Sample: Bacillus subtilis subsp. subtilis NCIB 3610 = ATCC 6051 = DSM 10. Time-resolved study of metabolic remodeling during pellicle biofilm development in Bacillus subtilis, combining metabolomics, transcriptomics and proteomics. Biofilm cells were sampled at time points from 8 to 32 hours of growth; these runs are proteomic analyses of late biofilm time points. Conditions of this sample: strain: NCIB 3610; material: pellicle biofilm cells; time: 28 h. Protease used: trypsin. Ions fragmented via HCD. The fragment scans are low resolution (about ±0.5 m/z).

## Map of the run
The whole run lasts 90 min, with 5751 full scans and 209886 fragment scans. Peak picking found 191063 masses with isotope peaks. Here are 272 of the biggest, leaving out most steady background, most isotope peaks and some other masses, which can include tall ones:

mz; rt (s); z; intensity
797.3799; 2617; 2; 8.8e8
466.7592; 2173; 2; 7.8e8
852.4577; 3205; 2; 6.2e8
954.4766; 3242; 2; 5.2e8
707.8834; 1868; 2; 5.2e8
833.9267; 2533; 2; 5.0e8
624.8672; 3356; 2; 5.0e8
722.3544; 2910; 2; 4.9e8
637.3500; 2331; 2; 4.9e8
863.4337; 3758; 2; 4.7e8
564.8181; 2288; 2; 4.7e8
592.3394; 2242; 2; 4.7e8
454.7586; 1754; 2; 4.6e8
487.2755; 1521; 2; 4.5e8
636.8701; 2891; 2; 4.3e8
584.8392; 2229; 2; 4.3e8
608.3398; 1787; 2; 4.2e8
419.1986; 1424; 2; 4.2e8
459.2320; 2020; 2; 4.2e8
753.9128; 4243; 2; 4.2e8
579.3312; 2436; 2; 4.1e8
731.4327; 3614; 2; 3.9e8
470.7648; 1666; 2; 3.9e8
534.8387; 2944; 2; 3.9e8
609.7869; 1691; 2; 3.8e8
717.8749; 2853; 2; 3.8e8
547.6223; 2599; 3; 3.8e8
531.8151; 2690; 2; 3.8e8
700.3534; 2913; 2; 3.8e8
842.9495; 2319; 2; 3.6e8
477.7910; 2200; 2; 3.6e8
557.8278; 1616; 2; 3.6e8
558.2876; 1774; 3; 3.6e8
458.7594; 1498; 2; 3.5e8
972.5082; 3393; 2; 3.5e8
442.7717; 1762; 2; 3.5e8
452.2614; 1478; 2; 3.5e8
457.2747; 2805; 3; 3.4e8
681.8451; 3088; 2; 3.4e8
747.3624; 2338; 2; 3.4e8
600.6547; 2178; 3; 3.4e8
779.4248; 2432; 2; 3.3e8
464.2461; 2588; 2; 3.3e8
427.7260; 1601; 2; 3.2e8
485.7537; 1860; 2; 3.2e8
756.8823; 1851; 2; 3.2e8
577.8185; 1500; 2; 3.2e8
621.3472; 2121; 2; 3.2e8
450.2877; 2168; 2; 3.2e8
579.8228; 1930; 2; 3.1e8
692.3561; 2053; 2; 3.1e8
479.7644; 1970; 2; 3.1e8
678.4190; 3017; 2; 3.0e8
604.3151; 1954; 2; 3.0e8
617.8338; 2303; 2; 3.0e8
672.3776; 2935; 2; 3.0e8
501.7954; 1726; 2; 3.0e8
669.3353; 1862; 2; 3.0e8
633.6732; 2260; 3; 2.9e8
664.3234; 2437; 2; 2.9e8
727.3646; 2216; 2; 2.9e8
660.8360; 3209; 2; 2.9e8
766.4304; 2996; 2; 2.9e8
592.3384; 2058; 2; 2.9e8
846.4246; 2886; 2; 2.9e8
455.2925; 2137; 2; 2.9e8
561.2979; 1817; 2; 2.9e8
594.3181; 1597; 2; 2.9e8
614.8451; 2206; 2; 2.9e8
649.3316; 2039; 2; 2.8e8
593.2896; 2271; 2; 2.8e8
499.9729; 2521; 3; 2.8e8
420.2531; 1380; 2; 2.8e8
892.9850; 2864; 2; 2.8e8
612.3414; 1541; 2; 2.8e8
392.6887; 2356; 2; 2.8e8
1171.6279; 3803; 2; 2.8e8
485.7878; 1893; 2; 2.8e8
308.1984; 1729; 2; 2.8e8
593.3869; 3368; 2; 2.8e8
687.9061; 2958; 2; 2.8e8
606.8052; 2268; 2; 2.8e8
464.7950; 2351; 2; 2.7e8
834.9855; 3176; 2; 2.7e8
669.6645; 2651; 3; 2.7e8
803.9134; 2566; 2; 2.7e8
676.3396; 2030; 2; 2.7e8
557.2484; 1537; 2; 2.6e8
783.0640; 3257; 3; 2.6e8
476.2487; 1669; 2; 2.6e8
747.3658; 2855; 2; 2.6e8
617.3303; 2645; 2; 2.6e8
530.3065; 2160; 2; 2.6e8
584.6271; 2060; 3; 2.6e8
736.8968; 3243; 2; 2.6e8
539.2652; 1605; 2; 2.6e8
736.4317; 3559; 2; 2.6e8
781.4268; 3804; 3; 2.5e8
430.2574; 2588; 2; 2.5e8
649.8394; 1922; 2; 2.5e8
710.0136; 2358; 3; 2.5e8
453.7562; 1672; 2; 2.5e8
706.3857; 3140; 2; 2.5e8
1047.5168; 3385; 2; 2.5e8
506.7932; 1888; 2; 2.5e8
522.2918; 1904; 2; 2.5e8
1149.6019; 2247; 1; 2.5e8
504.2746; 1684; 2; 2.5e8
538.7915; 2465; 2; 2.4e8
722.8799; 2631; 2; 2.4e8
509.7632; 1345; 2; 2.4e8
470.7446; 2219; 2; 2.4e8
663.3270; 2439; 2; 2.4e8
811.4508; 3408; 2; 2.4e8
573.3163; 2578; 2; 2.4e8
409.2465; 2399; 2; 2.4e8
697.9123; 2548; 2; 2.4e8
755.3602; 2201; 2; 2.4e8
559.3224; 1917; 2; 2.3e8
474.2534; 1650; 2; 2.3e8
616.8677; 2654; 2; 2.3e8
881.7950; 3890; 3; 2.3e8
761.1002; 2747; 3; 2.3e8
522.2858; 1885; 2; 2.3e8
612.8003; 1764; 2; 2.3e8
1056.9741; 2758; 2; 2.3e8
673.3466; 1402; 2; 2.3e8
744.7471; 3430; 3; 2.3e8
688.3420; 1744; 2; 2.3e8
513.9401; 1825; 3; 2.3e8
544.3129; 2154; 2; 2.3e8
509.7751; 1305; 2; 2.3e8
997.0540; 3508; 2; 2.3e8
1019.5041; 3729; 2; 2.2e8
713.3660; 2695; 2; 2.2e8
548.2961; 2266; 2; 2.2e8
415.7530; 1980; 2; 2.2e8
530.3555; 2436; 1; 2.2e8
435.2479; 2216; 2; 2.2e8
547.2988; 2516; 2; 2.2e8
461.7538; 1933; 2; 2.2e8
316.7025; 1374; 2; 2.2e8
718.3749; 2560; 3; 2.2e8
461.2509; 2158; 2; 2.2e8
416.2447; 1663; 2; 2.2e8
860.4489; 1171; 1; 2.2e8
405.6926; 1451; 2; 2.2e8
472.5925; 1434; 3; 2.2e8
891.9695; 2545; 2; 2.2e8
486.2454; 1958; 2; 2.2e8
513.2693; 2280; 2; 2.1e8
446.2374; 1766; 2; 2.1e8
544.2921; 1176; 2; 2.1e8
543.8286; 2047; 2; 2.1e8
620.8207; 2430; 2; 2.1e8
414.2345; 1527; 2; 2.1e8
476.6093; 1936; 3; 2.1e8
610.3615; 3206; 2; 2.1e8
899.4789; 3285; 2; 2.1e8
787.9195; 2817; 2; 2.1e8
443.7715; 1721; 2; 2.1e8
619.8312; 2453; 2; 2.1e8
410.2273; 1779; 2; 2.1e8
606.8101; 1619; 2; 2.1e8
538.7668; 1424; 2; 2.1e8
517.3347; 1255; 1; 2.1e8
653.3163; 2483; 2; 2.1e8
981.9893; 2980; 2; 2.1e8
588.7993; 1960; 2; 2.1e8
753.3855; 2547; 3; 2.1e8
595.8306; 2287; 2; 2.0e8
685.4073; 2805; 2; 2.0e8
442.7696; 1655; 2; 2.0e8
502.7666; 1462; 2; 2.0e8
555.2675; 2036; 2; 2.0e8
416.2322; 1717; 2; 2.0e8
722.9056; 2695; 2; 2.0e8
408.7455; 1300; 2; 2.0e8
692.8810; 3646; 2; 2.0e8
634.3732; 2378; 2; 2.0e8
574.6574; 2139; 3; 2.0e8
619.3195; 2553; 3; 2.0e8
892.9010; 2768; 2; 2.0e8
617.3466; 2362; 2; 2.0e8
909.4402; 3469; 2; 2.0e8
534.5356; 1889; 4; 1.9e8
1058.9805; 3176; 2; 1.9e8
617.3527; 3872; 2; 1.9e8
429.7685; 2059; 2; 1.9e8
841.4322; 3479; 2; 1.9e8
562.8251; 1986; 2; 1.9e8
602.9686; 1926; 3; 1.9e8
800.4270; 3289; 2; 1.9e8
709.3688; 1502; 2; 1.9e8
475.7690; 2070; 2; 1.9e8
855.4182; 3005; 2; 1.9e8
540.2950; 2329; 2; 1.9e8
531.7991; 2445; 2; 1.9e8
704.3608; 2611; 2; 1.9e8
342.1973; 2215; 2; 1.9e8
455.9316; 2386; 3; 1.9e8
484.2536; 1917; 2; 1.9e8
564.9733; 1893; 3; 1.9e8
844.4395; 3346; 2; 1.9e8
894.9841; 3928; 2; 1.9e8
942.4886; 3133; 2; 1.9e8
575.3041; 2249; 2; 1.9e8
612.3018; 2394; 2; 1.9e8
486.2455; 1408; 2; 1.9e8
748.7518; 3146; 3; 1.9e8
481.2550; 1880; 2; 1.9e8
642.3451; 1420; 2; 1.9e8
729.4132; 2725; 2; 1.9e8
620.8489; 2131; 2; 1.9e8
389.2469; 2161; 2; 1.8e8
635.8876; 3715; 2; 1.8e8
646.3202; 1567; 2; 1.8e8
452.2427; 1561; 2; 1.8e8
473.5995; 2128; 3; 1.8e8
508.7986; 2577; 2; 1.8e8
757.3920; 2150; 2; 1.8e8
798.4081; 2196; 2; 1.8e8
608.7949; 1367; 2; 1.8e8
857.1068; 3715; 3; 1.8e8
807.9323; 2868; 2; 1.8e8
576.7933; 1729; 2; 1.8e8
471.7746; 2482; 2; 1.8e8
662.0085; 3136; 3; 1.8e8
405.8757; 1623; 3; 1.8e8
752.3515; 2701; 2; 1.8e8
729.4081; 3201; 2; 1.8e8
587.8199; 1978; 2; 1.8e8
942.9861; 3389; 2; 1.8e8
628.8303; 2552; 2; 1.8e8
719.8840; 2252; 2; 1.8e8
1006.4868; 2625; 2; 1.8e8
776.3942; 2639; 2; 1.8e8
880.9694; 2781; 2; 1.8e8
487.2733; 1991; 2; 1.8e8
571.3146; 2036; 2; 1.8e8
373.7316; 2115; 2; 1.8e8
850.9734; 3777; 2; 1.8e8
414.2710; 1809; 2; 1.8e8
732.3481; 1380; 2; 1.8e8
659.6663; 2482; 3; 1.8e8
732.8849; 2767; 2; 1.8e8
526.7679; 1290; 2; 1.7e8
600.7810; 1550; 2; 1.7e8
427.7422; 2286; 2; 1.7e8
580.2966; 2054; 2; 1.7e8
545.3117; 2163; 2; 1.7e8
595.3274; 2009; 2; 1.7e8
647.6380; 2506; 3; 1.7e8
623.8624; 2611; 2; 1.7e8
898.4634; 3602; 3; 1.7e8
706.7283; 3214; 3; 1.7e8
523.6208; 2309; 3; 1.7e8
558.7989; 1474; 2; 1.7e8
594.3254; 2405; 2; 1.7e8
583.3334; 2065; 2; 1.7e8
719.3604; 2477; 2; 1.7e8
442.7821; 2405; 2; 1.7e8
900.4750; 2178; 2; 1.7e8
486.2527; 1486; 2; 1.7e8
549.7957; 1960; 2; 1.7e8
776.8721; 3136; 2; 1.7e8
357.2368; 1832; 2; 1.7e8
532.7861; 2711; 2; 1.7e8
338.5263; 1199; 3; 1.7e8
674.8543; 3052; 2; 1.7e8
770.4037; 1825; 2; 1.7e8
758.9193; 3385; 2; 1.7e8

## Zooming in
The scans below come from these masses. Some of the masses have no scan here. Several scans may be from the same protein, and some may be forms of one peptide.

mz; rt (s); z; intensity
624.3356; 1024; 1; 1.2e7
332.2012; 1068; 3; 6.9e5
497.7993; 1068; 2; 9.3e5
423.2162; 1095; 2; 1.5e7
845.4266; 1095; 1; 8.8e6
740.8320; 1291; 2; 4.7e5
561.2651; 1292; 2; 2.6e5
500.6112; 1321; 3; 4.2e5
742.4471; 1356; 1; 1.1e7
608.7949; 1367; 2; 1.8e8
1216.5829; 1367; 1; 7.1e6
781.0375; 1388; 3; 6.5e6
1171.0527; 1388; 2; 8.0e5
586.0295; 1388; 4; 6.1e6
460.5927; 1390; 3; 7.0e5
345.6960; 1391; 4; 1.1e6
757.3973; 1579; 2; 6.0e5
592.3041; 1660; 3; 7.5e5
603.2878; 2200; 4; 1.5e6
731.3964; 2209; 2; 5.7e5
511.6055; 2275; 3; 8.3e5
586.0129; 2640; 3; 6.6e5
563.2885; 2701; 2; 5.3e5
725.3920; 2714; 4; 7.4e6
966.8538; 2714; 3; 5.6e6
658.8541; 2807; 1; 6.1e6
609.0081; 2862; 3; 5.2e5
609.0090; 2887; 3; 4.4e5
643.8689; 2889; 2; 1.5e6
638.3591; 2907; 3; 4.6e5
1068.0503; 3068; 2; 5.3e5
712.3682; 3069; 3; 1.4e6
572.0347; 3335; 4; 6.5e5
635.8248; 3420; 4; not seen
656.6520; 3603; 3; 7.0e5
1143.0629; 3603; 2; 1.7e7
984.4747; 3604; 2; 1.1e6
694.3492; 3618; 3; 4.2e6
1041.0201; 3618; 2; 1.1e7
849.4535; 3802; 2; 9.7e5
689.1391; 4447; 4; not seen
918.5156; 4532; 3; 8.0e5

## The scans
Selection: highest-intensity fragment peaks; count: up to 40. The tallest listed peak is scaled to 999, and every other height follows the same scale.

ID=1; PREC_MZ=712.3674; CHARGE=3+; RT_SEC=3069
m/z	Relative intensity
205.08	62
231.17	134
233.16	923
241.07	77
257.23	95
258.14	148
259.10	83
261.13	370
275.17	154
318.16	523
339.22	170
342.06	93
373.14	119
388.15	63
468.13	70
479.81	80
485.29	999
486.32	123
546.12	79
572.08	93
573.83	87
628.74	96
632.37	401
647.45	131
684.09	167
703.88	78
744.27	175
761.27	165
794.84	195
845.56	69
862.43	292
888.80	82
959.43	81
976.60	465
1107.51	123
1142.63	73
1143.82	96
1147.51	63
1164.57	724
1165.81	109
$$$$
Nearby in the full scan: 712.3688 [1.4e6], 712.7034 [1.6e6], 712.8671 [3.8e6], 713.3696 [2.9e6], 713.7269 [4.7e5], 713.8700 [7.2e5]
First choice: EETSTGFQLGDLIGDK[+70.0419]LNK
Assignment confidence: 45%
Could also be: another sequence or form [55%]
From: Small ribosomal subunit protein bS1 homolog (ypfD, P38494), if the peptide is right
Labelled peaks: 231.17 a_2 | 241.07 b_2-H2O | 261.13 y_2 | 342.06 b_3-H2O | 572.08 y_10²⁺ or y_4 | 628.74 y_11²⁺ | 744.27 y_6 | 794.84 y_14²⁺ | 862.43 b_8-H2O | 888.80 y_16²⁺ | 1142.63 y_10 | 1147.51 b_11-H2O

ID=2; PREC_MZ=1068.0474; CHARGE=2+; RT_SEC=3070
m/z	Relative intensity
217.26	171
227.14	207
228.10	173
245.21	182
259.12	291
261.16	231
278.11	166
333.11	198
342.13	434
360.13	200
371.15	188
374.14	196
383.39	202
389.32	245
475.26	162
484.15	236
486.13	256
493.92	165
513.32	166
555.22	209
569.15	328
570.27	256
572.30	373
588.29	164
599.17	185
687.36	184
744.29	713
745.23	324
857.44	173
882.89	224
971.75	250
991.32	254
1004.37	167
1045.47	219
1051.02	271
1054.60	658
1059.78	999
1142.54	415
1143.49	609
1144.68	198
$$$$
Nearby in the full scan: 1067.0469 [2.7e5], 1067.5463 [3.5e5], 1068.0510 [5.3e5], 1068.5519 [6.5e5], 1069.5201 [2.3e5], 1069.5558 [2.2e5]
First choice: EETSTGFQLGDLIGDK[+70.0419]LNK
Assignment confidence: 90%
From: Small ribosomal subunit protein bS1 homolog (ypfD, P38494)
Labelled peaks: 259.12 b_2 | 261.16 y_2 | 342.13 b_3-H2O | 360.13 b_3 | 374.14 y_3 | 555.22 y_4-NH3 | 572.30 y_4 | 687.36 y_5 | 744.29 y_6 | 745.23 y_6 M+1 | 857.44 y_7 | 1142.54 y_10

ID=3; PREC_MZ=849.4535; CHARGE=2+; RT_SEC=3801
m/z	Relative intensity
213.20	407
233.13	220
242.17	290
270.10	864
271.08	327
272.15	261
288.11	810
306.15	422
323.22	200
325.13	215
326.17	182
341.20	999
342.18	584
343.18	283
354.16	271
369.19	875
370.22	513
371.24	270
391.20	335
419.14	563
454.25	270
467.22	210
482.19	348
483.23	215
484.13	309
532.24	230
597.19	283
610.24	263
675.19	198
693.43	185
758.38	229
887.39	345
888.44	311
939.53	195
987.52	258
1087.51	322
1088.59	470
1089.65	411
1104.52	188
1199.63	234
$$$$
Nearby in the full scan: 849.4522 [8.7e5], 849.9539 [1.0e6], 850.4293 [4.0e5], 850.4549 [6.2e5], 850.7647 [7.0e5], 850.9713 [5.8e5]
First choice: [-17.0265]-QELLQSLEVGSVLDGK
Assignment confidence: 50%
Could also be: DPEQQGREWKIALK [10%]; another sequence or form [40%]
From: Small ribosomal subunit protein bS1 homolog (ypfD, P38494), if the peptide is right
Labelled peaks, taking the likeliest candidate: 213.20 a_2 | 354.16 b_3 | 467.22 b_4 | 675.19 y_7

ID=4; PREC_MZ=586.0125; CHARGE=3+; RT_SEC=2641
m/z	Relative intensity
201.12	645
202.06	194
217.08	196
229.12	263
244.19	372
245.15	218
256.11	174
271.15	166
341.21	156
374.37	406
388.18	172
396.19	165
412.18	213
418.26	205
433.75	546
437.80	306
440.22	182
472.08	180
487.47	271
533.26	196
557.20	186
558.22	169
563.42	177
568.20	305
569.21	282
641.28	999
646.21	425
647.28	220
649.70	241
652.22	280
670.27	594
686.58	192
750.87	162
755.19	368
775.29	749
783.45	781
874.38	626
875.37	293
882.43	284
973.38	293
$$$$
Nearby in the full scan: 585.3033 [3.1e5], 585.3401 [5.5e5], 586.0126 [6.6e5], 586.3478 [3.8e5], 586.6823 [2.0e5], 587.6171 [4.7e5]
First choice: GK[+70.0419]TLSLLVVELDRDK
Assignment confidence: 70%
Could also be: another sequence or form [30%]
From: Small ribosomal subunit protein bS1 homolog (ypfD, P38494), if the peptide is right
Labelled peaks: 256.11 b_2 | 388.18 y_6²⁺ | 418.26 y_3 | 437.80 y_7²⁺ | 487.47 y_8²⁺ | 533.26 y_4 | 557.20 b_5 | 646.21 y_5 | 647.28 y_5 M+1 | 652.22 b_6-H2O | 670.27 b_6 | 750.87 y_13²⁺ | 775.29 y_6 | 783.45 b_7 | 874.38 y_7 | 875.37 y_7 M+1 | 882.43 b_8 | 973.38 y_8

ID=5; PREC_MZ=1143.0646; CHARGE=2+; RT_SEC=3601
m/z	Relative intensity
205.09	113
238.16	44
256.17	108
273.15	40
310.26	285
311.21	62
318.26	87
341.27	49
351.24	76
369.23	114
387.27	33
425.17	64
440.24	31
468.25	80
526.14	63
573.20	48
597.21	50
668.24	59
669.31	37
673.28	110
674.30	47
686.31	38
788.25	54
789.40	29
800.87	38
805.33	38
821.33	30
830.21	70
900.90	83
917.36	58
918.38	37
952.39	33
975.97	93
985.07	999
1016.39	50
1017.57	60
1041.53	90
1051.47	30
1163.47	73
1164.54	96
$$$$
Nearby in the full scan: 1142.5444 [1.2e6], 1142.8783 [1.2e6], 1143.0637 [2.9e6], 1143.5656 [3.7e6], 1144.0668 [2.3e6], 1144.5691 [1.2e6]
First choice: GFIPASLVEAHFVEDFTDYK
Assignment confidence: 99%
From: Small ribosomal subunit protein bS1 homolog (ypfD, P38494)
Labelled peaks: 205.09 b_2 | 310.26 y_2 | 318.26 b_3 | 387.27 a_4 | 425.17 y_3 | 468.25 b_5-H2O | 526.14 y_4 | 573.20 b_6 | 668.24 b_7-H2O | 673.28 y_5 | 674.30 y_5 M+1 | 686.31 b_7 | 788.25 y_6 | 789.40 y_6 M+1 | 900.90 y_15²⁺ | 917.36 y_7 | 918.38 y_7 M+1 | 975.97 y_17-H2O²⁺ or y_17-NH3²⁺ | 1016.39 y_8 | 1163.47 y_9

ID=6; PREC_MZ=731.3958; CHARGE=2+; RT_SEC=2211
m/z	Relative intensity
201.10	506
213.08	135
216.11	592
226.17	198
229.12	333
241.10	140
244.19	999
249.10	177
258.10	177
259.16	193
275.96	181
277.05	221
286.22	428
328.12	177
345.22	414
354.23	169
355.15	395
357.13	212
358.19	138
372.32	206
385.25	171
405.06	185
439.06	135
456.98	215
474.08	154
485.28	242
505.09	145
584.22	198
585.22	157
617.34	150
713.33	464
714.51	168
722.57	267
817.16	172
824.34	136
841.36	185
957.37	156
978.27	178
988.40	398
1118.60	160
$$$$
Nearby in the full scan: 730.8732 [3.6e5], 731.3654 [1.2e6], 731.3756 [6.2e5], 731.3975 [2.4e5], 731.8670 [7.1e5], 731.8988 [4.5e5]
First choice: no peptide assigned

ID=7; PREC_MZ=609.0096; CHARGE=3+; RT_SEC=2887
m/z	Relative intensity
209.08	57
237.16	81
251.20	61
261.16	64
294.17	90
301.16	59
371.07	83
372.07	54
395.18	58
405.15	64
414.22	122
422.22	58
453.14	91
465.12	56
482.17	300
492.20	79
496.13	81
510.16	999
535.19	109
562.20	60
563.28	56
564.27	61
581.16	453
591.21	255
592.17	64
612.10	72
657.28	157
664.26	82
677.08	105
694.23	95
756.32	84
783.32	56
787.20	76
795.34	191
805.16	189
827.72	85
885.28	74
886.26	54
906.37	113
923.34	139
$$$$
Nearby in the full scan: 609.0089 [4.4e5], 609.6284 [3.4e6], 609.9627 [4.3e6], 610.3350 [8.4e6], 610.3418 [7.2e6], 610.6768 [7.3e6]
First choice: KQELLQSLEVGSVLD[-18.0106]GK
Assignment confidence: 80%
Could also be: another sequence or form [20%]
From: Small ribosomal subunit protein bS1 homolog (ypfD, P38494), if the peptide is right
Labelled peaks: 301.16 y_3 | 371.07 b_6²⁺ | 414.22 y_4 | 482.17 b_4-NH3 | 496.13 y_5-NH3 | 535.19 b_9²⁺ | 612.10 b_5 | 657.28 y_7 | 664.26 y_13²⁺ | 756.32 y_8 | 885.28 y_9 | 886.26 y_9 M+1

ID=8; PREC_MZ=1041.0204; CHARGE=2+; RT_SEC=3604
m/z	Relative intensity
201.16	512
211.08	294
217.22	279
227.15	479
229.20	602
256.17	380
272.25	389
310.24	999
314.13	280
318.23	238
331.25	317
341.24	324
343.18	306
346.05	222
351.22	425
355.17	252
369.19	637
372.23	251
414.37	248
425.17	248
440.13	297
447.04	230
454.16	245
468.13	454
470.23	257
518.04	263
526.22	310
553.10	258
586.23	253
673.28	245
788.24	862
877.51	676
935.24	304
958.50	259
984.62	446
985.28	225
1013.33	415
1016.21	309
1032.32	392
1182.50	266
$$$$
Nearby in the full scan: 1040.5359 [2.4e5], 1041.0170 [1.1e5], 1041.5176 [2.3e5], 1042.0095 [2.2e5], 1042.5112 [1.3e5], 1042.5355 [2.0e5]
Compared with scan 5, this peptide measures about 204.09 Da lighter. Recurring here: scan 5's y_2, y_3, y_4, y_5 and y_6. Shifted by that mass: that scan's b_6 to 369.19 (b_4 here).
First choice: IPASLVEAHFVEDFTDYK
Assignment confidence: 99%
From: Small ribosomal subunit protein bS1 homolog (ypfD, P38494)
Labelled peaks: 211.08 b_2 | 310.24 y_2 | 351.22 b_4-H2O | 369.19 b_4 | 425.17 y_3 | 526.22 y_4 | 673.28 y_5 | 788.24 y_6 | 984.62 y_17²⁺ | 1032.32 parent-H2O²⁺

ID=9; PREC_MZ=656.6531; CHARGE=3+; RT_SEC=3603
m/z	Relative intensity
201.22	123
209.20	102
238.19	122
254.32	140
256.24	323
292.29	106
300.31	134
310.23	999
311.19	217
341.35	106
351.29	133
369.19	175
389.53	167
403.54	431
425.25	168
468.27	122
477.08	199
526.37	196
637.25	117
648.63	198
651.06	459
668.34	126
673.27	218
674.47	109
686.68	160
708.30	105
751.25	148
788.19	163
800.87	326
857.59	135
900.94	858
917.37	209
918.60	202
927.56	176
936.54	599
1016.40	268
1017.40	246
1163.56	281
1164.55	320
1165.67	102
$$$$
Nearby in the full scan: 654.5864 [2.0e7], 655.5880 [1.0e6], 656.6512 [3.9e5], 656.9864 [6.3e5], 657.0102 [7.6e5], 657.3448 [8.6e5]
Relative to scan 8, this peptide measures about 113.09 Da lighter. Recurring here: that scan's y_2, y_3 and y_5. Shifted by that mass: scan 8's b_4 to 256.24 (b_3 here).
First choice: PASLVEAHFVEDFTDYK
Assignment confidence: 99%
From: Small ribosomal subunit protein bS1 homolog (ypfD, P38494)
Labelled peaks: 238.19 b_3-H2O | 256.24 b_3 | 310.23 y_2 | 351.29 b_4-H2O | 369.19 b_4 | 403.54 b_8²⁺ | 425.25 y_3 | 468.27 b_5 | 477.08 b_9²⁺ | 526.37 b_10²⁺ or y_4 | 648.63 b_12²⁺ | 668.34 b_7 | 673.27 y_5 | 674.47 y_5 M+1 | 686.68 y_11²⁺ | 751.25 y_12²⁺ | 800.87 y_13²⁺ | 917.37 y_7 | 1016.40 y_8 | 1163.56 y_9

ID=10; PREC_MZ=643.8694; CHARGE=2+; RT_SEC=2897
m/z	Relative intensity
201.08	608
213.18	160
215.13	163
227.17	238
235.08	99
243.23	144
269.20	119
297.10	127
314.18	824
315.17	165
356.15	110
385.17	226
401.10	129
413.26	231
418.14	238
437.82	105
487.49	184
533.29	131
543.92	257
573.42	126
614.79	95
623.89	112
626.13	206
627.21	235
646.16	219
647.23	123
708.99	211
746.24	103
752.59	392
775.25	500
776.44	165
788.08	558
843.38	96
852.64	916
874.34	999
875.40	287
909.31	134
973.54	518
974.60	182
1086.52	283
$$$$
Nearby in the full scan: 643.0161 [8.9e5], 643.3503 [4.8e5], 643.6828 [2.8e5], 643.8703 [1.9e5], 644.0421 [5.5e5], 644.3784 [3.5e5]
First choice: SLLVVELDRDK
Assignment confidence: 99%
From: Small ribosomal subunit protein bS1 homolog (ypfD, P38494)
Labelled peaks: 201.08 b_2 | 314.18 b_3 | 385.17 a_4 | 401.10 y_3-NH3 | 413.26 b_4 | 418.14 y_3 | 437.82 y_7²⁺ | 487.49 y_8²⁺ | 533.29 y_4 | 543.92 y_9²⁺ | 646.16 y_5 | 775.25 y_6 | 776.44 y_6 M+1 | 874.34 y_7 | 875.40 y_7 M+1 | 973.54 y_8 | 974.60 y_8 M+1 | 1086.52 y_9

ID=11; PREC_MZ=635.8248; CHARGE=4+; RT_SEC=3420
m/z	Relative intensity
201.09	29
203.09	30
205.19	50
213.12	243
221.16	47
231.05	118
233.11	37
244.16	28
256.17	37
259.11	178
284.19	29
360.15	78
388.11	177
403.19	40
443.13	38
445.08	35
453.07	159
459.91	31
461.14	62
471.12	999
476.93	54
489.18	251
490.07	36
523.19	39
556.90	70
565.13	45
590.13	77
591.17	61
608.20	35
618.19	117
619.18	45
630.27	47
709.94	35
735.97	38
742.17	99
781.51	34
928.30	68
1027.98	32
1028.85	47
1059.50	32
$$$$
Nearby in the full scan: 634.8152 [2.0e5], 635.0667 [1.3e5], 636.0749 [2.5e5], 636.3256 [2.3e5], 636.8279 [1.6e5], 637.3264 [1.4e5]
First choice: GFIPASLVEAHFVEDFTDYK[+70.0419]GK
Assignment confidence: 30%
Could also be: GFIPASLVEAHFVEDFTDYKGK[+70.0419] [5%]; another sequence or form [65%]
From: Small ribosomal subunit protein bS1 homolog (ypfD, P38494), if the peptide is right
Labelled peaks, taking the likeliest candidate: 565.13 y_4 | 709.94 y_11²⁺ | 928.30 y_7 | 1027.98 y_17²⁺

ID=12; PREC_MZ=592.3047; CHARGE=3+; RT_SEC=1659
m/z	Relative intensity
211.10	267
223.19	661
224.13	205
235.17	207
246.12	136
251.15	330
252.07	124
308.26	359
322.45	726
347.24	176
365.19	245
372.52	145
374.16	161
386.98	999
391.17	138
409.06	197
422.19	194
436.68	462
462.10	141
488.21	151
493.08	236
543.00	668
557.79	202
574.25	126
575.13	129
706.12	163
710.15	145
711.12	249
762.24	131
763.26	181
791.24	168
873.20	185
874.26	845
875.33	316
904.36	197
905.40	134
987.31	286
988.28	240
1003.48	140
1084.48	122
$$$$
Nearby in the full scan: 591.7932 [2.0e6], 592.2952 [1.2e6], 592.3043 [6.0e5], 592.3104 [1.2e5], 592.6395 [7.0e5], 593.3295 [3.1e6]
First choice: HIGTPHEVLEEGQ[+0.9840]TVK
Assignment confidence: 90%
From: Small ribosomal subunit protein bS1 homolog (ypfD, P38494)
Labelled peaks: 223.19 a_2 | 246.12 y_2 | 251.15 b_2 | 308.26 b_3 | 322.45 b_6²⁺ | 347.24 y_3 | 386.98 b_7²⁺ | 391.17 b_4-H2O | 409.06 b_4 | 436.68 b_8²⁺ | 488.21 b_5-H2O | 493.08 b_9²⁺ or y_9-H2O²⁺ | 557.79 b_10²⁺ or y_10-H2O²⁺ | 763.26 y_14²⁺ | 791.24 y_7 | 904.36 y_8 | 905.40 y_8 M+1 | 1003.48 y_9

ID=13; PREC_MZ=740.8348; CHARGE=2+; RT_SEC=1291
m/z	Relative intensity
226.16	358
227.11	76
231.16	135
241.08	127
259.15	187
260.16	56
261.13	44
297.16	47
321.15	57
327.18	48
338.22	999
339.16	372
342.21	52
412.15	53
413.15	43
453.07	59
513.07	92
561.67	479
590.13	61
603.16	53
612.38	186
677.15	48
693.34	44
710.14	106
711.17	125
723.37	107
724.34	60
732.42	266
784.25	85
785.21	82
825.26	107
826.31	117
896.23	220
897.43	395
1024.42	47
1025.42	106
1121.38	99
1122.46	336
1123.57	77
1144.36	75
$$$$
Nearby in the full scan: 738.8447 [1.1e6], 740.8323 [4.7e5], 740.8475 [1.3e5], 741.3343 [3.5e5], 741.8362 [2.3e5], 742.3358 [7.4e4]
First choice: EETPKADQEDYR
Assignment confidence: 99%
From: Small ribosomal subunit protein bS1 homolog (ypfD, P38494)
Labelled peaks: 231.16 a_2 | 241.08 b_2-H2O | 259.15 b_2 | 321.15 y_2-NH3 | 338.22 y_2 | 342.21 b_3-H2O | 453.07 y_3 | 513.07 y_8²⁺ | 561.67 y_9²⁺ | 693.34 y_5-NH3 | 710.14 y_5 | 825.26 y_6 | 896.23 y_7 | 1024.42 y_8 | 1121.38 y_9

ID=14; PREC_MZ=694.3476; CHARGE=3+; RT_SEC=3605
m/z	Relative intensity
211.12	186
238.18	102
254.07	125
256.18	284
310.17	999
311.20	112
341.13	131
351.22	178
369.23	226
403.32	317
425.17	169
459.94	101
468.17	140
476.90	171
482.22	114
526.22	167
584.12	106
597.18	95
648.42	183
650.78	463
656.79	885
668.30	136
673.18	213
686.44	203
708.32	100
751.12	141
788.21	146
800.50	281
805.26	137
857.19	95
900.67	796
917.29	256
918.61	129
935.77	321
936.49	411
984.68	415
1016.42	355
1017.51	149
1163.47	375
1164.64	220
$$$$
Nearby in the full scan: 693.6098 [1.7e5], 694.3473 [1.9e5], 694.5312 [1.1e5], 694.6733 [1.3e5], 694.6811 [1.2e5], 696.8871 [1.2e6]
Same neutral mass as scan 8, in a different charge state and at about the same time. The peaks in common include scan 8's b_2, b_4, y_2, y_3, y_4, y_5, y_6 and y_17²⁺.
First choice: IPASLVEAHFVEDFTDYK
Assignment confidence: 99%
From: Small ribosomal subunit protein bS1 homolog (ypfD, P38494)
Labelled peaks: 211.12 b_2 | 254.07 a_3 | 310.17 y_2 | 351.22 b_4-H2O | 369.23 b_4 | 425.17 y_3 | 459.94 b_9²⁺ | 482.22 b_5 | 526.22 y_4 | 650.78 y_10²⁺ | 656.79 y_17³⁺ | 673.18 y_5 | 686.44 y_11²⁺ | 751.12 y_12²⁺ | 788.21 y_6 | 800.50 y_13²⁺ | 857.19 y_14²⁺ | 900.67 y_15²⁺ | 917.29 y_7 | 918.61 b_9 | 935.77 y_16²⁺ | 984.68 y_17²⁺ | 1016.42 y_8 | 1017.51 y_8 M+1 | 1163.47 y_9

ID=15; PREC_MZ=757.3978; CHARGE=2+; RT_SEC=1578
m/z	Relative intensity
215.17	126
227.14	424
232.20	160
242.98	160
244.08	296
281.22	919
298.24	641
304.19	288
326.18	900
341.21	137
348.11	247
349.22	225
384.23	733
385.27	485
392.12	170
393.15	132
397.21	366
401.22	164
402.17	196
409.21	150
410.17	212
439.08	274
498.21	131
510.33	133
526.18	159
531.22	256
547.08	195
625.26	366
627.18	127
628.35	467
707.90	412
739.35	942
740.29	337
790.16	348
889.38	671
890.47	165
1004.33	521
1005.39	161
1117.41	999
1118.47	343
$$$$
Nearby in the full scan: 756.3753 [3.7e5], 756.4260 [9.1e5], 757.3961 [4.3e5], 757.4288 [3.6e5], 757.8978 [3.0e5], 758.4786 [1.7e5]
First choice: VK[+70.0419]VLDVNENEER
Assignment confidence: 90%
From: Small ribosomal subunit protein bS1 homolog (ypfD, P38494)
Labelled peaks: 281.22 b_2-NH3 | 298.24 b_2 | 304.19 y_2 | 397.21 b_3 | 510.33 b_4 | 547.08 y_4 | 625.26 b_5 | 707.90 y_11²⁺ | 790.16 y_6 | 889.38 y_7 | 890.47 y_7 M+1 | 1004.33 y_8 | 1005.39 y_8 M+1 | 1117.41 y_9 | 1118.47 y_9 M+1

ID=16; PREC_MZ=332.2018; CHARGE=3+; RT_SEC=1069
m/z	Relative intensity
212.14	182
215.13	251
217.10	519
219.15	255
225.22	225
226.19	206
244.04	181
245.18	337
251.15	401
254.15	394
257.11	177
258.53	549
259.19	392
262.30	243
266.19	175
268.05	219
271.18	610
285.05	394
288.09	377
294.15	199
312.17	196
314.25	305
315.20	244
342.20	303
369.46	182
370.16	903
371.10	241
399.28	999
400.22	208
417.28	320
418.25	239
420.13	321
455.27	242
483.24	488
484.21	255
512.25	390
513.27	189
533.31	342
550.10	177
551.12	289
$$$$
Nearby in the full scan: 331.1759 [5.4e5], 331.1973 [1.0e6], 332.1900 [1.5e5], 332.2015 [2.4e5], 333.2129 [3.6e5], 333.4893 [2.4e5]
First choice: NRVILSHR
Assignment confidence: 99%
From: Small ribosomal subunit protein bS1 homolog (ypfD, P38494)
Labelled peaks: 257.11 y_4²⁺ | 271.18 b_2 | 294.15 y_2-H2O or y_7³⁺ | 312.17 y_2 | 342.20 a_3 or b_6²⁺ | 370.16 b_3 | 371.10 b_3 M+1 | 399.28 y_3 | 400.22 y_3 M+1 | 483.24 b_4 | 512.25 y_4

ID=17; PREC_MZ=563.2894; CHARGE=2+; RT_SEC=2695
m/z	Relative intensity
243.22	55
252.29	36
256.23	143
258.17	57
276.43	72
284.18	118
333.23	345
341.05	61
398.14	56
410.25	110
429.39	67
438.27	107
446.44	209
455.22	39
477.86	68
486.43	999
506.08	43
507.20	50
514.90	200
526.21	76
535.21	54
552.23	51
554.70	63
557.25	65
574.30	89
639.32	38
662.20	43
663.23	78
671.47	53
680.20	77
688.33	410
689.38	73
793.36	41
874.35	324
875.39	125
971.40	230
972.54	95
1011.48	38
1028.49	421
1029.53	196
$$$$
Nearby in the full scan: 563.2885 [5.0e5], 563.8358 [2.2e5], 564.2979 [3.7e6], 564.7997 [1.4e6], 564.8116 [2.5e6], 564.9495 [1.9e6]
First choice: PGPWNQIGEK
Assignment confidence: 99%
From: Small ribosomal subunit protein bS1 homolog (ypfD, P38494)
Labelled peaks: 252.29 b_3 | 258.17 y_2-H2O | 333.23 y_3 | 410.25 a_4 | 438.27 b_4 | 446.44 y_4 | 486.43 y_8²⁺ | 514.90 y_9²⁺ | 535.21 b_5-NH3 | 552.23 b_5 | 557.25 y_5-NH3 | 574.30 y_5 | 662.20 b_6-H2O | 663.23 b_6-NH3 | 680.20 b_6 | 688.33 y_6 | 689.38 y_6 M+1 | 793.36 b_7 | 874.35 y_7 | 875.39 y_7 M+1 | 971.40 y_8 | 972.54 y_8 M+1 | 1011.48 y_9-NH3 | 1028.49 y_9 | 1029.53 y_9 M+1

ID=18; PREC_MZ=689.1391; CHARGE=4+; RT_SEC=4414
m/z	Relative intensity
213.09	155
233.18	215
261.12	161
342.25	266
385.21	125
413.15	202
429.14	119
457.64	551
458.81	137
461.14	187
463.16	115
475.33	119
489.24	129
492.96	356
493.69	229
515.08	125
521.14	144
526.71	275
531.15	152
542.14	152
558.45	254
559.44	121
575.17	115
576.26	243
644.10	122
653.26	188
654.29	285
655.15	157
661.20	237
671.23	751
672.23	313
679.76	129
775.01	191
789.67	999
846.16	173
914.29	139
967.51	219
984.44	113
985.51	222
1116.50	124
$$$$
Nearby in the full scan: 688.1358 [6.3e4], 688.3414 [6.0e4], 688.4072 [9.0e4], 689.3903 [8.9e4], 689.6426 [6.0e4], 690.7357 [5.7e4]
First choice: LVSFGAFVEILPGVEGLVHISQISNK
Assignment confidence: 90%
From: Small ribosomal subunit protein bS1 homolog (ypfD, P38494)
Labelled peaks: 213.09 b_2 | 261.12 y_2 | 429.14 b_4-H2O | 461.14 y_4 | 475.33 y_13³⁺ | 526.71 y_15³⁺ | 575.17 b_6 | 789.67 y_15²⁺ | 846.16 y_16²⁺ | 967.51 y_18²⁺

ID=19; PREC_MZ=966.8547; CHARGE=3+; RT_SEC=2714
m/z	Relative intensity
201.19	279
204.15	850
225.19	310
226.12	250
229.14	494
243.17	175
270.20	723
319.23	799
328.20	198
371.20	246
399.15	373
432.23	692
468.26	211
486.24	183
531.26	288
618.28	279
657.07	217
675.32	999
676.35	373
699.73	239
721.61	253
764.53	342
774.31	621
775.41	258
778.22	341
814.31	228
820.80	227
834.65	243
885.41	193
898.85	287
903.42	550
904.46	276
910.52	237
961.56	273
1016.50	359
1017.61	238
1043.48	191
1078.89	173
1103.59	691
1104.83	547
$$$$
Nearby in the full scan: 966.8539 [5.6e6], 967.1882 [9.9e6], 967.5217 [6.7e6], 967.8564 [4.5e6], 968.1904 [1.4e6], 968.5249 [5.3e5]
First choice: AVVESEQANKKQELLQSLEVGSVLDGK
Assignment confidence: 99%
From: Small ribosomal subunit protein bS1 homolog (ypfD, P38494)
Labelled peaks: 204.15 y_2 | 270.20 b_3 | 319.23 y_3 | 371.20 a_4 | 399.15 b_4 | 432.23 y_4 | 468.26 b_5-H2O | 486.24 b_5 | 531.26 y_5 | 618.28 y_6 | 657.07 b_12²⁺ | 675.32 y_7 | 676.35 y_7 M+1 | 721.61 b_13²⁺ | 774.31 y_8 | 775.41 y_8 M+1 | 778.22 b_14²⁺ | 814.31 b_8 | 834.65 b_15²⁺ | 885.41 y_9-H2O | 898.85 b_16²⁺ | 903.42 y_9 | 904.46 y_9 M+1 | 1016.50 y_10 | 1017.61 y_10 M+1 | 1043.48 y_19²⁺ | 1078.89 y_20²⁺ | 1103.59 y_11

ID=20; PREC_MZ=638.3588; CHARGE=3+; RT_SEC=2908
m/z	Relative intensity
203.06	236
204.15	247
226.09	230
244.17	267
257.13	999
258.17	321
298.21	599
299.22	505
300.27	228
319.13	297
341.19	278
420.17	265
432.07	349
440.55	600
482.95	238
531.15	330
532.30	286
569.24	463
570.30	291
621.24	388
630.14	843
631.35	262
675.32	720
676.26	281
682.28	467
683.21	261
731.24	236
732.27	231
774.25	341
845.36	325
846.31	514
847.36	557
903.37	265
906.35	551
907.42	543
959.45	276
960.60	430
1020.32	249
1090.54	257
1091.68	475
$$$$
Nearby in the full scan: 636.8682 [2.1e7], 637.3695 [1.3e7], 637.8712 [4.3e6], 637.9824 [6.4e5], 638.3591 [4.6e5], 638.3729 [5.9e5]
Compared with scan 19, this peptide measures about 985.49 Da lighter. Shared peaks include scan 19's y_2, y_3, y_4, y_5, y_7, y_8 and y_9.
First choice: K[+70.0419]QELLQSLEVGSVLDGK
Assignment confidence: 80%
Could also be: another sequence or form [20%]
From: Small ribosomal subunit protein bS1 homolog (ypfD, P38494), if the peptide is right
Labelled peaks: 204.15 y_2 | 319.13 y_3 | 432.07 y_4 | 531.15 y_5 | 569.24 b_4 | 675.32 y_7 | 676.26 y_7 M+1 | 682.28 b_5 | 683.21 b_5 M+1 | 774.25 y_8 | 903.37 y_9

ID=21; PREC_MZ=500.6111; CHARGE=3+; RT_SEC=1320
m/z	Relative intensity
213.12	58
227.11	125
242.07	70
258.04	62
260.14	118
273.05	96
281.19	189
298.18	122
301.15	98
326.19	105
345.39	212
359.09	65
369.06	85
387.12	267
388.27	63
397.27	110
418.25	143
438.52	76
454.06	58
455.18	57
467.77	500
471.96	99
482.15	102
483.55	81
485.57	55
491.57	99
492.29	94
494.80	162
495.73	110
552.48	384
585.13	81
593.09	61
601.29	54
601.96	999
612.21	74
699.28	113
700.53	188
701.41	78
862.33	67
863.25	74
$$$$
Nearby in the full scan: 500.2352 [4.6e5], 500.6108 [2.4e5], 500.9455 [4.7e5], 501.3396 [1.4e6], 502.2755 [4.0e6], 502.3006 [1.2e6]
First choice: VK[+70.0419]VLSVDRDNER
Assignment confidence: 90%
From: Small ribosomal subunit protein bS1 homolog (ypfD, P38494)
Labelled peaks: 281.19 b_2-NH3 | 298.18 b_2 | 345.39 y_5²⁺ | 397.27 b_3 | 418.25 y_3 | 467.77 y_11³⁺ | 492.29 b_4-H2O | 494.80 parent-H2O³⁺ | 552.48 y_9²⁺ | 601.96 y_10²⁺

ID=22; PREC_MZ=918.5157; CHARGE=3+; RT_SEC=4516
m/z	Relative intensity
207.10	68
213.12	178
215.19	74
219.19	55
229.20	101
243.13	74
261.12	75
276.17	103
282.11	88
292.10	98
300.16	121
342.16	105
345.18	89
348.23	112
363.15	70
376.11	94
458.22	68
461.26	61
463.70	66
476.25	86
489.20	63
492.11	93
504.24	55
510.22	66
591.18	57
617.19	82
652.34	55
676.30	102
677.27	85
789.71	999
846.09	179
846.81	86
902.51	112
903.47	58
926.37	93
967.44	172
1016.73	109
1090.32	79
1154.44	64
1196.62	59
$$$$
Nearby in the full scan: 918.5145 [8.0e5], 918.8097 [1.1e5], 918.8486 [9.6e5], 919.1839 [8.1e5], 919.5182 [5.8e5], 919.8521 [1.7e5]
Same neutral mass as scan 18, in a different charge state, but 2 min later. Recurring here: scan 18's b_2, y_2, y_4, y_15²⁺, y_16²⁺ and y_18²⁺.
First choice: LVSFGAFVEILPGVEGLVHISQISNK
Assignment confidence: 98%
From: Small ribosomal subunit protein bS1 homolog (ypfD, P38494)
Labelled peaks: 213.12 b_2 | 243.13 y_2-H2O | 261.12 y_2 | 282.11 b_3-H2O | 300.16 b_3 | 348.23 y_3 | 461.26 y_4 | 463.70 y_8²⁺ | 476.25 a_5 | 504.24 b_5 | 676.30 y_6 | 789.71 y_15²⁺ | 846.09 y_16²⁺ | 902.51 y_17²⁺ | 926.37 y_8 | 967.44 y_18²⁺ | 1016.73 y_19²⁺ | 1090.32 y_20²⁺ | 1154.44 y_22²⁺

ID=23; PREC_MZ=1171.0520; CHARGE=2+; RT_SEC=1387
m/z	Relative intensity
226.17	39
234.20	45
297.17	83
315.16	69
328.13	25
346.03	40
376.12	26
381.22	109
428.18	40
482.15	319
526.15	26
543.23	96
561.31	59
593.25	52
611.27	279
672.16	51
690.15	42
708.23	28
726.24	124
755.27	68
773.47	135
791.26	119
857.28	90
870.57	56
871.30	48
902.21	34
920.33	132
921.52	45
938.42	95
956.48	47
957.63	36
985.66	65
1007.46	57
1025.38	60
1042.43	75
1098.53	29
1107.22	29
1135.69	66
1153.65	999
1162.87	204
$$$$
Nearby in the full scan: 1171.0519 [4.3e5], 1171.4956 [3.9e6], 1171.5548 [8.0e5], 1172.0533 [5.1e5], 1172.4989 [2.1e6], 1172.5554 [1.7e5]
First choice: ELEETPKADQEDYRQYQAK
Assignment confidence: 60%
Could also be: another sequence or form [40%]
From: Small ribosomal subunit protein bS1 homolog (ypfD, P38494), if the peptide is right
Labelled peaks: 328.13 y_3-H2O | 346.03 y_3 | 938.42 y_7-H2O | 956.48 y_7 | 957.63 y_7 M+1 | 1162.87 parent-NH3²⁺

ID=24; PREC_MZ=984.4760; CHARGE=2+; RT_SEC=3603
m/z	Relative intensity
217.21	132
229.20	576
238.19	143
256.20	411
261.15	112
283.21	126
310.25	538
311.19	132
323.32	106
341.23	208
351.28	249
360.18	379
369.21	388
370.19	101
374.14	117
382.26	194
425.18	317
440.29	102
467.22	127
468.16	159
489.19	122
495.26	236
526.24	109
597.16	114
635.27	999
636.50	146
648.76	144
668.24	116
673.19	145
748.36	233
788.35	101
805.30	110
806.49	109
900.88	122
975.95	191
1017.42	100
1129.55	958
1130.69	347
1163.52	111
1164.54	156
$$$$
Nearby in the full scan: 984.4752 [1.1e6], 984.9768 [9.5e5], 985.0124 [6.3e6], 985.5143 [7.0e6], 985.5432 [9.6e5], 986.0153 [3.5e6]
Same neutral mass as scan 9, at another charge and at about the same time. The peaks in common include scan 9's b_3, b_4, b_5, b_7, y_2, y_3, y_5 and y_9.
First choice: PASLVEAHFVEDFTDYK
Assignment confidence: 99%
From: Small ribosomal subunit protein bS1 homolog (ypfD, P38494)
Labelled peaks: 238.19 b_3-H2O | 256.20 b_3 | 310.25 y_2 | 341.23 a_4 | 351.28 b_4-H2O | 369.21 b_4 | 370.19 b_4 M+1 | 425.18 y_3 | 440.29 a_5 | 468.16 b_5 | 526.24 y_4 | 597.16 b_6 | 668.24 b_7 | 673.19 y_5 | 788.35 y_6 | 805.30 b_8 | 1163.52 y_9

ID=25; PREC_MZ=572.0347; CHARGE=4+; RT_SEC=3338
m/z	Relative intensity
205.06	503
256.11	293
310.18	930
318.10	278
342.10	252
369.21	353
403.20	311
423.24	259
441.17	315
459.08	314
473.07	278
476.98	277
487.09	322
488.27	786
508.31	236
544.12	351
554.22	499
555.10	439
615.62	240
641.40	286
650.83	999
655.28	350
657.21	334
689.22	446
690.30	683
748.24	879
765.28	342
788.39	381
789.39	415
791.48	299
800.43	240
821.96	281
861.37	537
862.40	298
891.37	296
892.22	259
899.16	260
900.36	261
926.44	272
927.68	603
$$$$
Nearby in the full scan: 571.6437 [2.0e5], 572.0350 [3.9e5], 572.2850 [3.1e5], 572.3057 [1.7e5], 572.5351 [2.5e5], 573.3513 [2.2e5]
Same neutral mass as scan 5, at another charge, but 4 min earlier. Recurring here: scan 5's b_2, b_3, y_2 and y_6.
First choice: GFIPASLVEAHFVEDFTDYK
Assignment confidence: 90%
From: Small ribosomal subunit protein bS1 homolog (ypfD, P38494)
Labelled peaks: 205.06 b_2 | 310.18 y_2 | 318.10 b_3 | 508.31 y_4-H2O | 650.83 y_10²⁺ | 788.39 y_6 | 791.48 y_13-H2O²⁺ | 800.43 y_13²⁺ | 900.36 y_15²⁺ or y_7-NH3

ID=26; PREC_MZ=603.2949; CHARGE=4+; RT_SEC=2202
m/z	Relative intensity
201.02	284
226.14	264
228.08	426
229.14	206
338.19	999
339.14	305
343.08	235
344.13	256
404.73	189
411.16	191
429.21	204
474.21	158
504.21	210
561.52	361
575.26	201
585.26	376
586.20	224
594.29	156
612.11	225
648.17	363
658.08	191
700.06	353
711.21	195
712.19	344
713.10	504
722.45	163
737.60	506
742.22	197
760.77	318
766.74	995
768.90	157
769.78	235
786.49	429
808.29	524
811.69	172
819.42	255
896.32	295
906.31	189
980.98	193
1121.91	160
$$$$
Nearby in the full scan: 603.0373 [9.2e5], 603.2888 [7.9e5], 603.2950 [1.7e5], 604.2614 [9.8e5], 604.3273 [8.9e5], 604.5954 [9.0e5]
Compared with scan 13, the neutral mass is about 929.50 Da heavier. Shared peaks include that scan's y_2, y_7 and y_9²⁺.
First choice: ISLSMRELEETPKADQEDYR
Assignment confidence: 90%
From: Small ribosomal subunit protein bS1 homolog (ypfD, P38494)
Labelled peaks: 201.02 b_2 | 338.19 y_2 | 504.21 a_5 | 561.52 y_9²⁺ | 575.26 y_14³⁺ | 612.11 y_10²⁺ | 700.06 y_17³⁺ | 737.60 y_18³⁺ | 766.74 y_19³⁺ | 896.32 y_7 | 906.31 b_16-H2O²⁺ or b_16-NH3²⁺

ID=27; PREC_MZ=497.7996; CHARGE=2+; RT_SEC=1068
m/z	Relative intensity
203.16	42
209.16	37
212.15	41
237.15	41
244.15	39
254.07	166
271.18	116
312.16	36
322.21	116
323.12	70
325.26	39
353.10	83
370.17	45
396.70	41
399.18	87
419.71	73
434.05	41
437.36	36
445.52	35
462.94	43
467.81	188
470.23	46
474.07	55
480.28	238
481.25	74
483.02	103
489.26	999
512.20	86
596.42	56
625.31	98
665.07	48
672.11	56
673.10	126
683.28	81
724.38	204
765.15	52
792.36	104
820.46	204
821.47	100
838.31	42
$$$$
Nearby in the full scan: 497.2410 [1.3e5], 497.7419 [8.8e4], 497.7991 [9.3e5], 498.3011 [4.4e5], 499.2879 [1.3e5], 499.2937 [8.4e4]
Same neutral mass as scan 16, at another charge and at about the same time. Recurring here: that scan's b_2, b_3, y_2, y_3 and y_4.
First choice: NRVILSHR
Assignment confidence: 99%
From: Small ribosomal subunit protein bS1 homolog (ypfD, P38494)
Labelled peaks: 254.07 b_2-NH3 | 271.18 b_2 | 312.16 y_2 | 353.10 b_3-NH3 | 370.17 b_3 | 399.18 y_3 | 512.20 y_4 | 596.42 b_5 | 625.31 y_5 | 683.28 b_6 | 724.38 y_6 | 820.46 b_7 | 821.47 b_7 M+1

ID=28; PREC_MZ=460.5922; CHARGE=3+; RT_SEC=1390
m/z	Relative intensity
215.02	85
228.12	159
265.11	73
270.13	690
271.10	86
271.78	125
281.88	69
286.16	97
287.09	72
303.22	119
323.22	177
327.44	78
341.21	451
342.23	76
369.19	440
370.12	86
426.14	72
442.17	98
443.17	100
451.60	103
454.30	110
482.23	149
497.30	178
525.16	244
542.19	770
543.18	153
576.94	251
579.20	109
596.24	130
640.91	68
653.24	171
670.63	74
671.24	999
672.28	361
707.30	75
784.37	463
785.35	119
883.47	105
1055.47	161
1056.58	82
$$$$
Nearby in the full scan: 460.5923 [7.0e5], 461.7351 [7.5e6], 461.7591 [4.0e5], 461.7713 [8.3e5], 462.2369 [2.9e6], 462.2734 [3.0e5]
First choice: VKPGDVLEGT[-18.0106]VQR
Assignment confidence: 85%
Could also be: another sequence or form [15%]
From: Small ribosomal subunit protein bS1 homolog (ypfD, P38494)
Labelled peaks: 228.12 b_2 | 271.78 y_5²⁺ | 286.16 y_2-NH3 | 303.22 y_2 | 442.17 y_8²⁺ | 497.30 b_5 | 525.16 y_5-NH3 | 542.19 y_5 | 543.18 y_5 M+1 | 576.94 y_11²⁺ | 596.24 b_6 | 640.91 y_12²⁺ | 653.24 y_6-H2O | 671.24 y_6 | 672.28 y_6 M+1 | 784.37 y_7 | 785.35 y_7 M+1 | 883.47 y_8 | 1055.47 y_10 | 1056.58 y_10 M+1

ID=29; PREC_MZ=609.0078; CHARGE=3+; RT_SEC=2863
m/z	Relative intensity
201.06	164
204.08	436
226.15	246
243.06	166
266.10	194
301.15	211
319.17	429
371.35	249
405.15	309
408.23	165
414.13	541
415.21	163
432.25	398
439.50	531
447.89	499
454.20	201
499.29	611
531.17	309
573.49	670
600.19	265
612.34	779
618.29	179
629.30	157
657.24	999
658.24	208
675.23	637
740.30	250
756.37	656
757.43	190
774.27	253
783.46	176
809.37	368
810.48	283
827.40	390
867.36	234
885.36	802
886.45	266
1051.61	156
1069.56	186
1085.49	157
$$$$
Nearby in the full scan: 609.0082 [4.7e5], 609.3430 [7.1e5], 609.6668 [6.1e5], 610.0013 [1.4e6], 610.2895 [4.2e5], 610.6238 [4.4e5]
First choice: unidentified

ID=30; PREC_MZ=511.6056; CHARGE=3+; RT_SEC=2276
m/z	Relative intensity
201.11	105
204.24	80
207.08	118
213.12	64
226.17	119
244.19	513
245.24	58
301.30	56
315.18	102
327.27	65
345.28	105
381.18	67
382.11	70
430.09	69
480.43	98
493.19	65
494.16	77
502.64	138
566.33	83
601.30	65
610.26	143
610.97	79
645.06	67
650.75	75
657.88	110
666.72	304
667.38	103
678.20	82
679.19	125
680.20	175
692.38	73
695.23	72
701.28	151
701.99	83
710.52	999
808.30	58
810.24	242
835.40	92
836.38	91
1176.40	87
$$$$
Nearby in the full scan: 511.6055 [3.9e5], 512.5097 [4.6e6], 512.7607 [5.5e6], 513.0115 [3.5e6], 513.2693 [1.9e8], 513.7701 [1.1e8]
First choice: ISLSMRELEETPK
Assignment confidence: 99%
From: Small ribosomal subunit protein bS1 homolog (ypfD, P38494)
Labelled peaks: 201.11 b_2 | 226.17 y_2-H2O | 244.19 y_2 | 327.27 y_3-H2O | 345.28 y_3 | 601.30 y_10-H2O²⁺ | 610.26 y_10²⁺ | 657.88 y_11-H2O²⁺ | 666.72 y_11²⁺ | 701.28 y_12-H2O²⁺ | 710.52 y_12²⁺

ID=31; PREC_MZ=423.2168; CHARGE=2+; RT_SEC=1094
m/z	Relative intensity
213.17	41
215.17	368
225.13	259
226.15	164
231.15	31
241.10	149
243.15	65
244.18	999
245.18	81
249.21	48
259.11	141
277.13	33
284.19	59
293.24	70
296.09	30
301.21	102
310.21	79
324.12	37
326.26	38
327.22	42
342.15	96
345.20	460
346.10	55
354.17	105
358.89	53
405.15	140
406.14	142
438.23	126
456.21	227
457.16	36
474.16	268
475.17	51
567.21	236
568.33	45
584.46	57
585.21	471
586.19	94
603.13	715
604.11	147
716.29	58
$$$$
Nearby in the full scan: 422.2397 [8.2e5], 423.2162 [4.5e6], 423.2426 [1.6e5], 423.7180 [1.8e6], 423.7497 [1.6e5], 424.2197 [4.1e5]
First choice: ELEETPK
Assignment confidence: 99%
From: Small ribosomal subunit protein bS1 homolog (ypfD, P38494)
Labelled peaks: 215.17 a_2 | 225.13 b_2-H2O | 243.15 b_2 | 244.18 y_2 | 327.22 y_3-H2O | 345.20 y_3 | 354.17 b_3-H2O | 456.21 y_4-H2O | 474.16 y_4 | 475.17 y_4 M+1 | 603.13 y_5 | 604.11 y_5 M+1 | 716.29 y_6

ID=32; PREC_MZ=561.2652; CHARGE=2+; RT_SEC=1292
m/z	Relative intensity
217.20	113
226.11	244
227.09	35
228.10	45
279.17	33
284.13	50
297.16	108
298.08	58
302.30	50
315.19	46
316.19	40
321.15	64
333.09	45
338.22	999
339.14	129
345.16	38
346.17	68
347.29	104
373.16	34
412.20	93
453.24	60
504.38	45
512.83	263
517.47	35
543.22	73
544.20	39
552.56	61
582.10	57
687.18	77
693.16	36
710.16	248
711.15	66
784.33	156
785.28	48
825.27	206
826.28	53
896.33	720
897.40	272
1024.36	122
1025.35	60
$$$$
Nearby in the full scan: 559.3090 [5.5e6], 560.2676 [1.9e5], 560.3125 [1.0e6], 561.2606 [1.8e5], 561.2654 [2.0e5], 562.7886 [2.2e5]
Relative to scan 13, this peptide measures about 359.14 Da lighter. The two peak together, so the shorter may have broken off the longer in the ion source. Recurring here: that scan's y_2, y_3, y_5, y_6, y_7, y_8 and y_8²⁺.
First choice: PKADQEDYR
Assignment confidence: 99%
From: Small ribosomal subunit protein bS1 homolog (ypfD, P38494)
Labelled peaks: 226.11 b_2 | 279.17 b_3-H2O | 297.16 b_3 | 321.15 y_2-NH3 | 338.22 y_2 | 412.20 b_4 | 453.24 y_3 | 512.83 y_8²⁺ | 582.10 y_4 | 693.16 y_5-NH3 | 710.16 y_5 | 711.15 y_5 M+1 | 784.33 b_7 | 785.28 b_7 M+1 | 825.27 y_6 | 826.28 y_6 M+1 | 896.33 y_7 | 897.40 y_7 M+1 | 1024.36 y_8 | 1025.35 y_8 M+1

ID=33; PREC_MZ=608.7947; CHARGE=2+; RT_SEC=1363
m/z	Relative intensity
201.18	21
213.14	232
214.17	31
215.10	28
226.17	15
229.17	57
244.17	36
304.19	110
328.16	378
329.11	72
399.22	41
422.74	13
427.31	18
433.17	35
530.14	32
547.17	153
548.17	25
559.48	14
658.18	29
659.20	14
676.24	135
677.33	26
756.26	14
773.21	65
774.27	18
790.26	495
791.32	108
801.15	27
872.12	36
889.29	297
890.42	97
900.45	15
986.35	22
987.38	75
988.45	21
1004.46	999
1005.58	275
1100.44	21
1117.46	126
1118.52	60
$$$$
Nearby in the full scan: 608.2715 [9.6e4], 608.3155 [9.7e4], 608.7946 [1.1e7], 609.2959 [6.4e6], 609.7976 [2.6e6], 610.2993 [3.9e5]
Compared with scan 15, the neutral mass is about 297.21 Da lighter. Recurring here: scan 15's y_2, y_4, y_6, y_7, y_8 and y_9. Moved by the same mass: that scan's b_4 to 213.14 (b_2 here), b_5 to 328.16 (b_3 here).
First choice: VLDVNENEER
Assignment confidence: 99%
From: Small ribosomal subunit protein bS1 homolog (ypfD, P38494)
Labelled peaks: 213.14 b_2 | 304.19 y_2 | 328.16 b_3 | 399.22 a_4 | 427.31 b_4 | 433.17 y_3 | 530.14 y_4-NH3 | 547.17 y_4 | 548.17 y_4 M+1 | 658.18 y_5-H2O | 676.24 y_5 | 677.33 y_5 M+1 | 773.21 y_6-NH3 | 774.27 y_6-NH3 M+1 | 790.26 y_6 | 791.32 y_6 M+1 | 889.29 y_7 | 890.42 y_7 M+1 | 986.35 y_8-H2O | 987.38 y_8-NH3 | 988.45 y_8-NH3 M+1 | 1004.46 y_8 | 1005.58 y_8 M+1 | 1100.44 y_9-NH3 | 1117.46 y_9 | 1118.52 y_9 M+1

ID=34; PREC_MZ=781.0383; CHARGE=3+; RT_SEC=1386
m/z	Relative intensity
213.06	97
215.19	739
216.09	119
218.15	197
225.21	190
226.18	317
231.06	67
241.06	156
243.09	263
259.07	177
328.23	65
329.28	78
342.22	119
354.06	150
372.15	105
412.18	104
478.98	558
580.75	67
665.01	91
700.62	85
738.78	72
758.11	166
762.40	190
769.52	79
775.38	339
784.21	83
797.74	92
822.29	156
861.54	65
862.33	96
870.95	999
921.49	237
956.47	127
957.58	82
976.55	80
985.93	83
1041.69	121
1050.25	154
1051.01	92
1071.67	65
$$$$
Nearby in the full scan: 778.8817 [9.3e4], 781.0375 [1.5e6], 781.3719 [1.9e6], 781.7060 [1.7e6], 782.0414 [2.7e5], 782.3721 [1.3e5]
First choice: ELEETPKADQEDYRQYQAK
Assignment confidence: 90%
From: Small ribosomal subunit protein bS1 homolog (ypfD, P38494)
Labelled peaks: 215.19 a_2 | 218.15 y_2 | 225.21 b_2-H2O | 243.09 b_2 | 328.23 y_3-H2O | 329.28 y_3-NH3 | 354.06 b_3-H2O | 372.15 b_3 | 478.98 y_7²⁺ | 580.75 y_14³⁺ | 665.01 y_10²⁺ | 700.62 y_17³⁺ | 758.11 y_12²⁺ | 822.29 y_13²⁺ | 861.54 y_14-H2O²⁺ | 956.47 y_7 | 957.58 y_7 M+1 | 976.55 y_16-H2O²⁺ | 985.93 y_16²⁺ | 1050.25 y_17²⁺ | 1071.67 y_8

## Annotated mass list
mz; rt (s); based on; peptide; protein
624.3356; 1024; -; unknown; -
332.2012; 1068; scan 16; NRVILSHR; ypfD
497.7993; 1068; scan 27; NRVILSHR; ypfD
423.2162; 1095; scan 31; ELEETPK; ypfD
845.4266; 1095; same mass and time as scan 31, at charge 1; ELEETPK; ypfD
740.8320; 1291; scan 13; EETPKADQEDYR; ypfD
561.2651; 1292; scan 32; PKADQEDYR; ypfD
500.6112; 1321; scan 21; VK[+70.0419]VLSVDRDNER; ypfD
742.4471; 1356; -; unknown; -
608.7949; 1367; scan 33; VLDVNENEER; ypfD
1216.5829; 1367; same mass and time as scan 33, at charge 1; VLDVNENEER; ypfD
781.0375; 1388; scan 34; ELEETPKADQEDYRQYQAK; ypfD
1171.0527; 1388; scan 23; ELEETPKADQEDYRQYQAK (uncertain); ypfD, if the peptide is right
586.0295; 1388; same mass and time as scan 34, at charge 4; ELEETPKADQEDYRQYQAK; ypfD
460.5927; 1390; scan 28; VKPGDVLEGT[-18.0106]VQR; ypfD
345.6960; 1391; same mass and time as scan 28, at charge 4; VKPGDVLEGT[-18.0106]VQR; ypfD
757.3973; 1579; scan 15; VK[+70.0419]VLDVNENEER; ypfD
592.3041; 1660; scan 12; HIGTPHEVLEEGQ[+0.9840]TVK; ypfD
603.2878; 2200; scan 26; ISLSMRELEETPKADQEDYR; ypfD
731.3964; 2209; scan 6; unknown; -
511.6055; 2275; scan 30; ISLSMRELEETPK; ypfD
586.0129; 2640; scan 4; GK[+70.0419]TLSLLVVELDRDK (uncertain); ypfD, if the peptide is right
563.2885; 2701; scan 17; PGPWNQIGEK; ypfD
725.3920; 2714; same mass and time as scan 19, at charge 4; AVVESEQANKKQELLQSLEVGSVLDGK; ypfD
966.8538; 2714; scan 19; AVVESEQANKKQELLQSLEVGSVLDGK; ypfD
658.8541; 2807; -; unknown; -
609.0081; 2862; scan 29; unknown; -
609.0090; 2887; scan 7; KQELLQSLEVGSVLD[-18.0106]GK (uncertain); ypfD, if the peptide is right
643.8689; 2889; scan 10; SLLVVELDRDK; ypfD
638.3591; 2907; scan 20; K[+70.0419]QELLQSLEVGSVLDGK (uncertain); ypfD, if the peptide is right
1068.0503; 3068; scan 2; EETSTGFQLGDLIGDK[+70.0419]LNK; ypfD
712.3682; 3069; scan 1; EETSTGFQLGDLIGDK[+70.0419]LNK (only a guess); ypfD, if the peptide is right
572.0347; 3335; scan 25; GFIPASLVEAHFVEDFTDYK; ypfD
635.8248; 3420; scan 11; GFIPASLVEAHFVEDFTDYK[+70.0419]GK (only a guess); ypfD, if the peptide is right
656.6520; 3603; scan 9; PASLVEAHFVEDFTDYK; ypfD
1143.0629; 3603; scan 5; GFIPASLVEAHFVEDFTDYK; ypfD
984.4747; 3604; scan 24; PASLVEAHFVEDFTDYK; ypfD
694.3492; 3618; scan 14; IPASLVEAHFVEDFTDYK; ypfD
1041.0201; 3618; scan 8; IPASLVEAHFVEDFTDYK; ypfD
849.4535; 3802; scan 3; [-17.0265]-QELLQSLEVGSVLDGK (only a guess); ypfD, if the peptide is right
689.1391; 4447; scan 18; LVSFGAFVEILPGVEGLVHISQISNK; ypfD
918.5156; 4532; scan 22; LVSFGAFVEILPGVEGLVHISQISNK; ypfD

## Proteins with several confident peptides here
- Scans 2, 5, 8, 9, 10, 12, 13, 14, 15, 16, 17, 18, 19, 21, 22, 24, 25, 26, 27, 28, 30, 31, 32, 33 and 34: 20 peptides of Small ribosomal subunit protein bS1 homolog (ypfD, P38494). These scans cover residues 125-144, 149-194, 239-250 and 260-380 of its 382 residues. Scans 1, 3, 4, 7, 11, 20 and 23 may belong here too.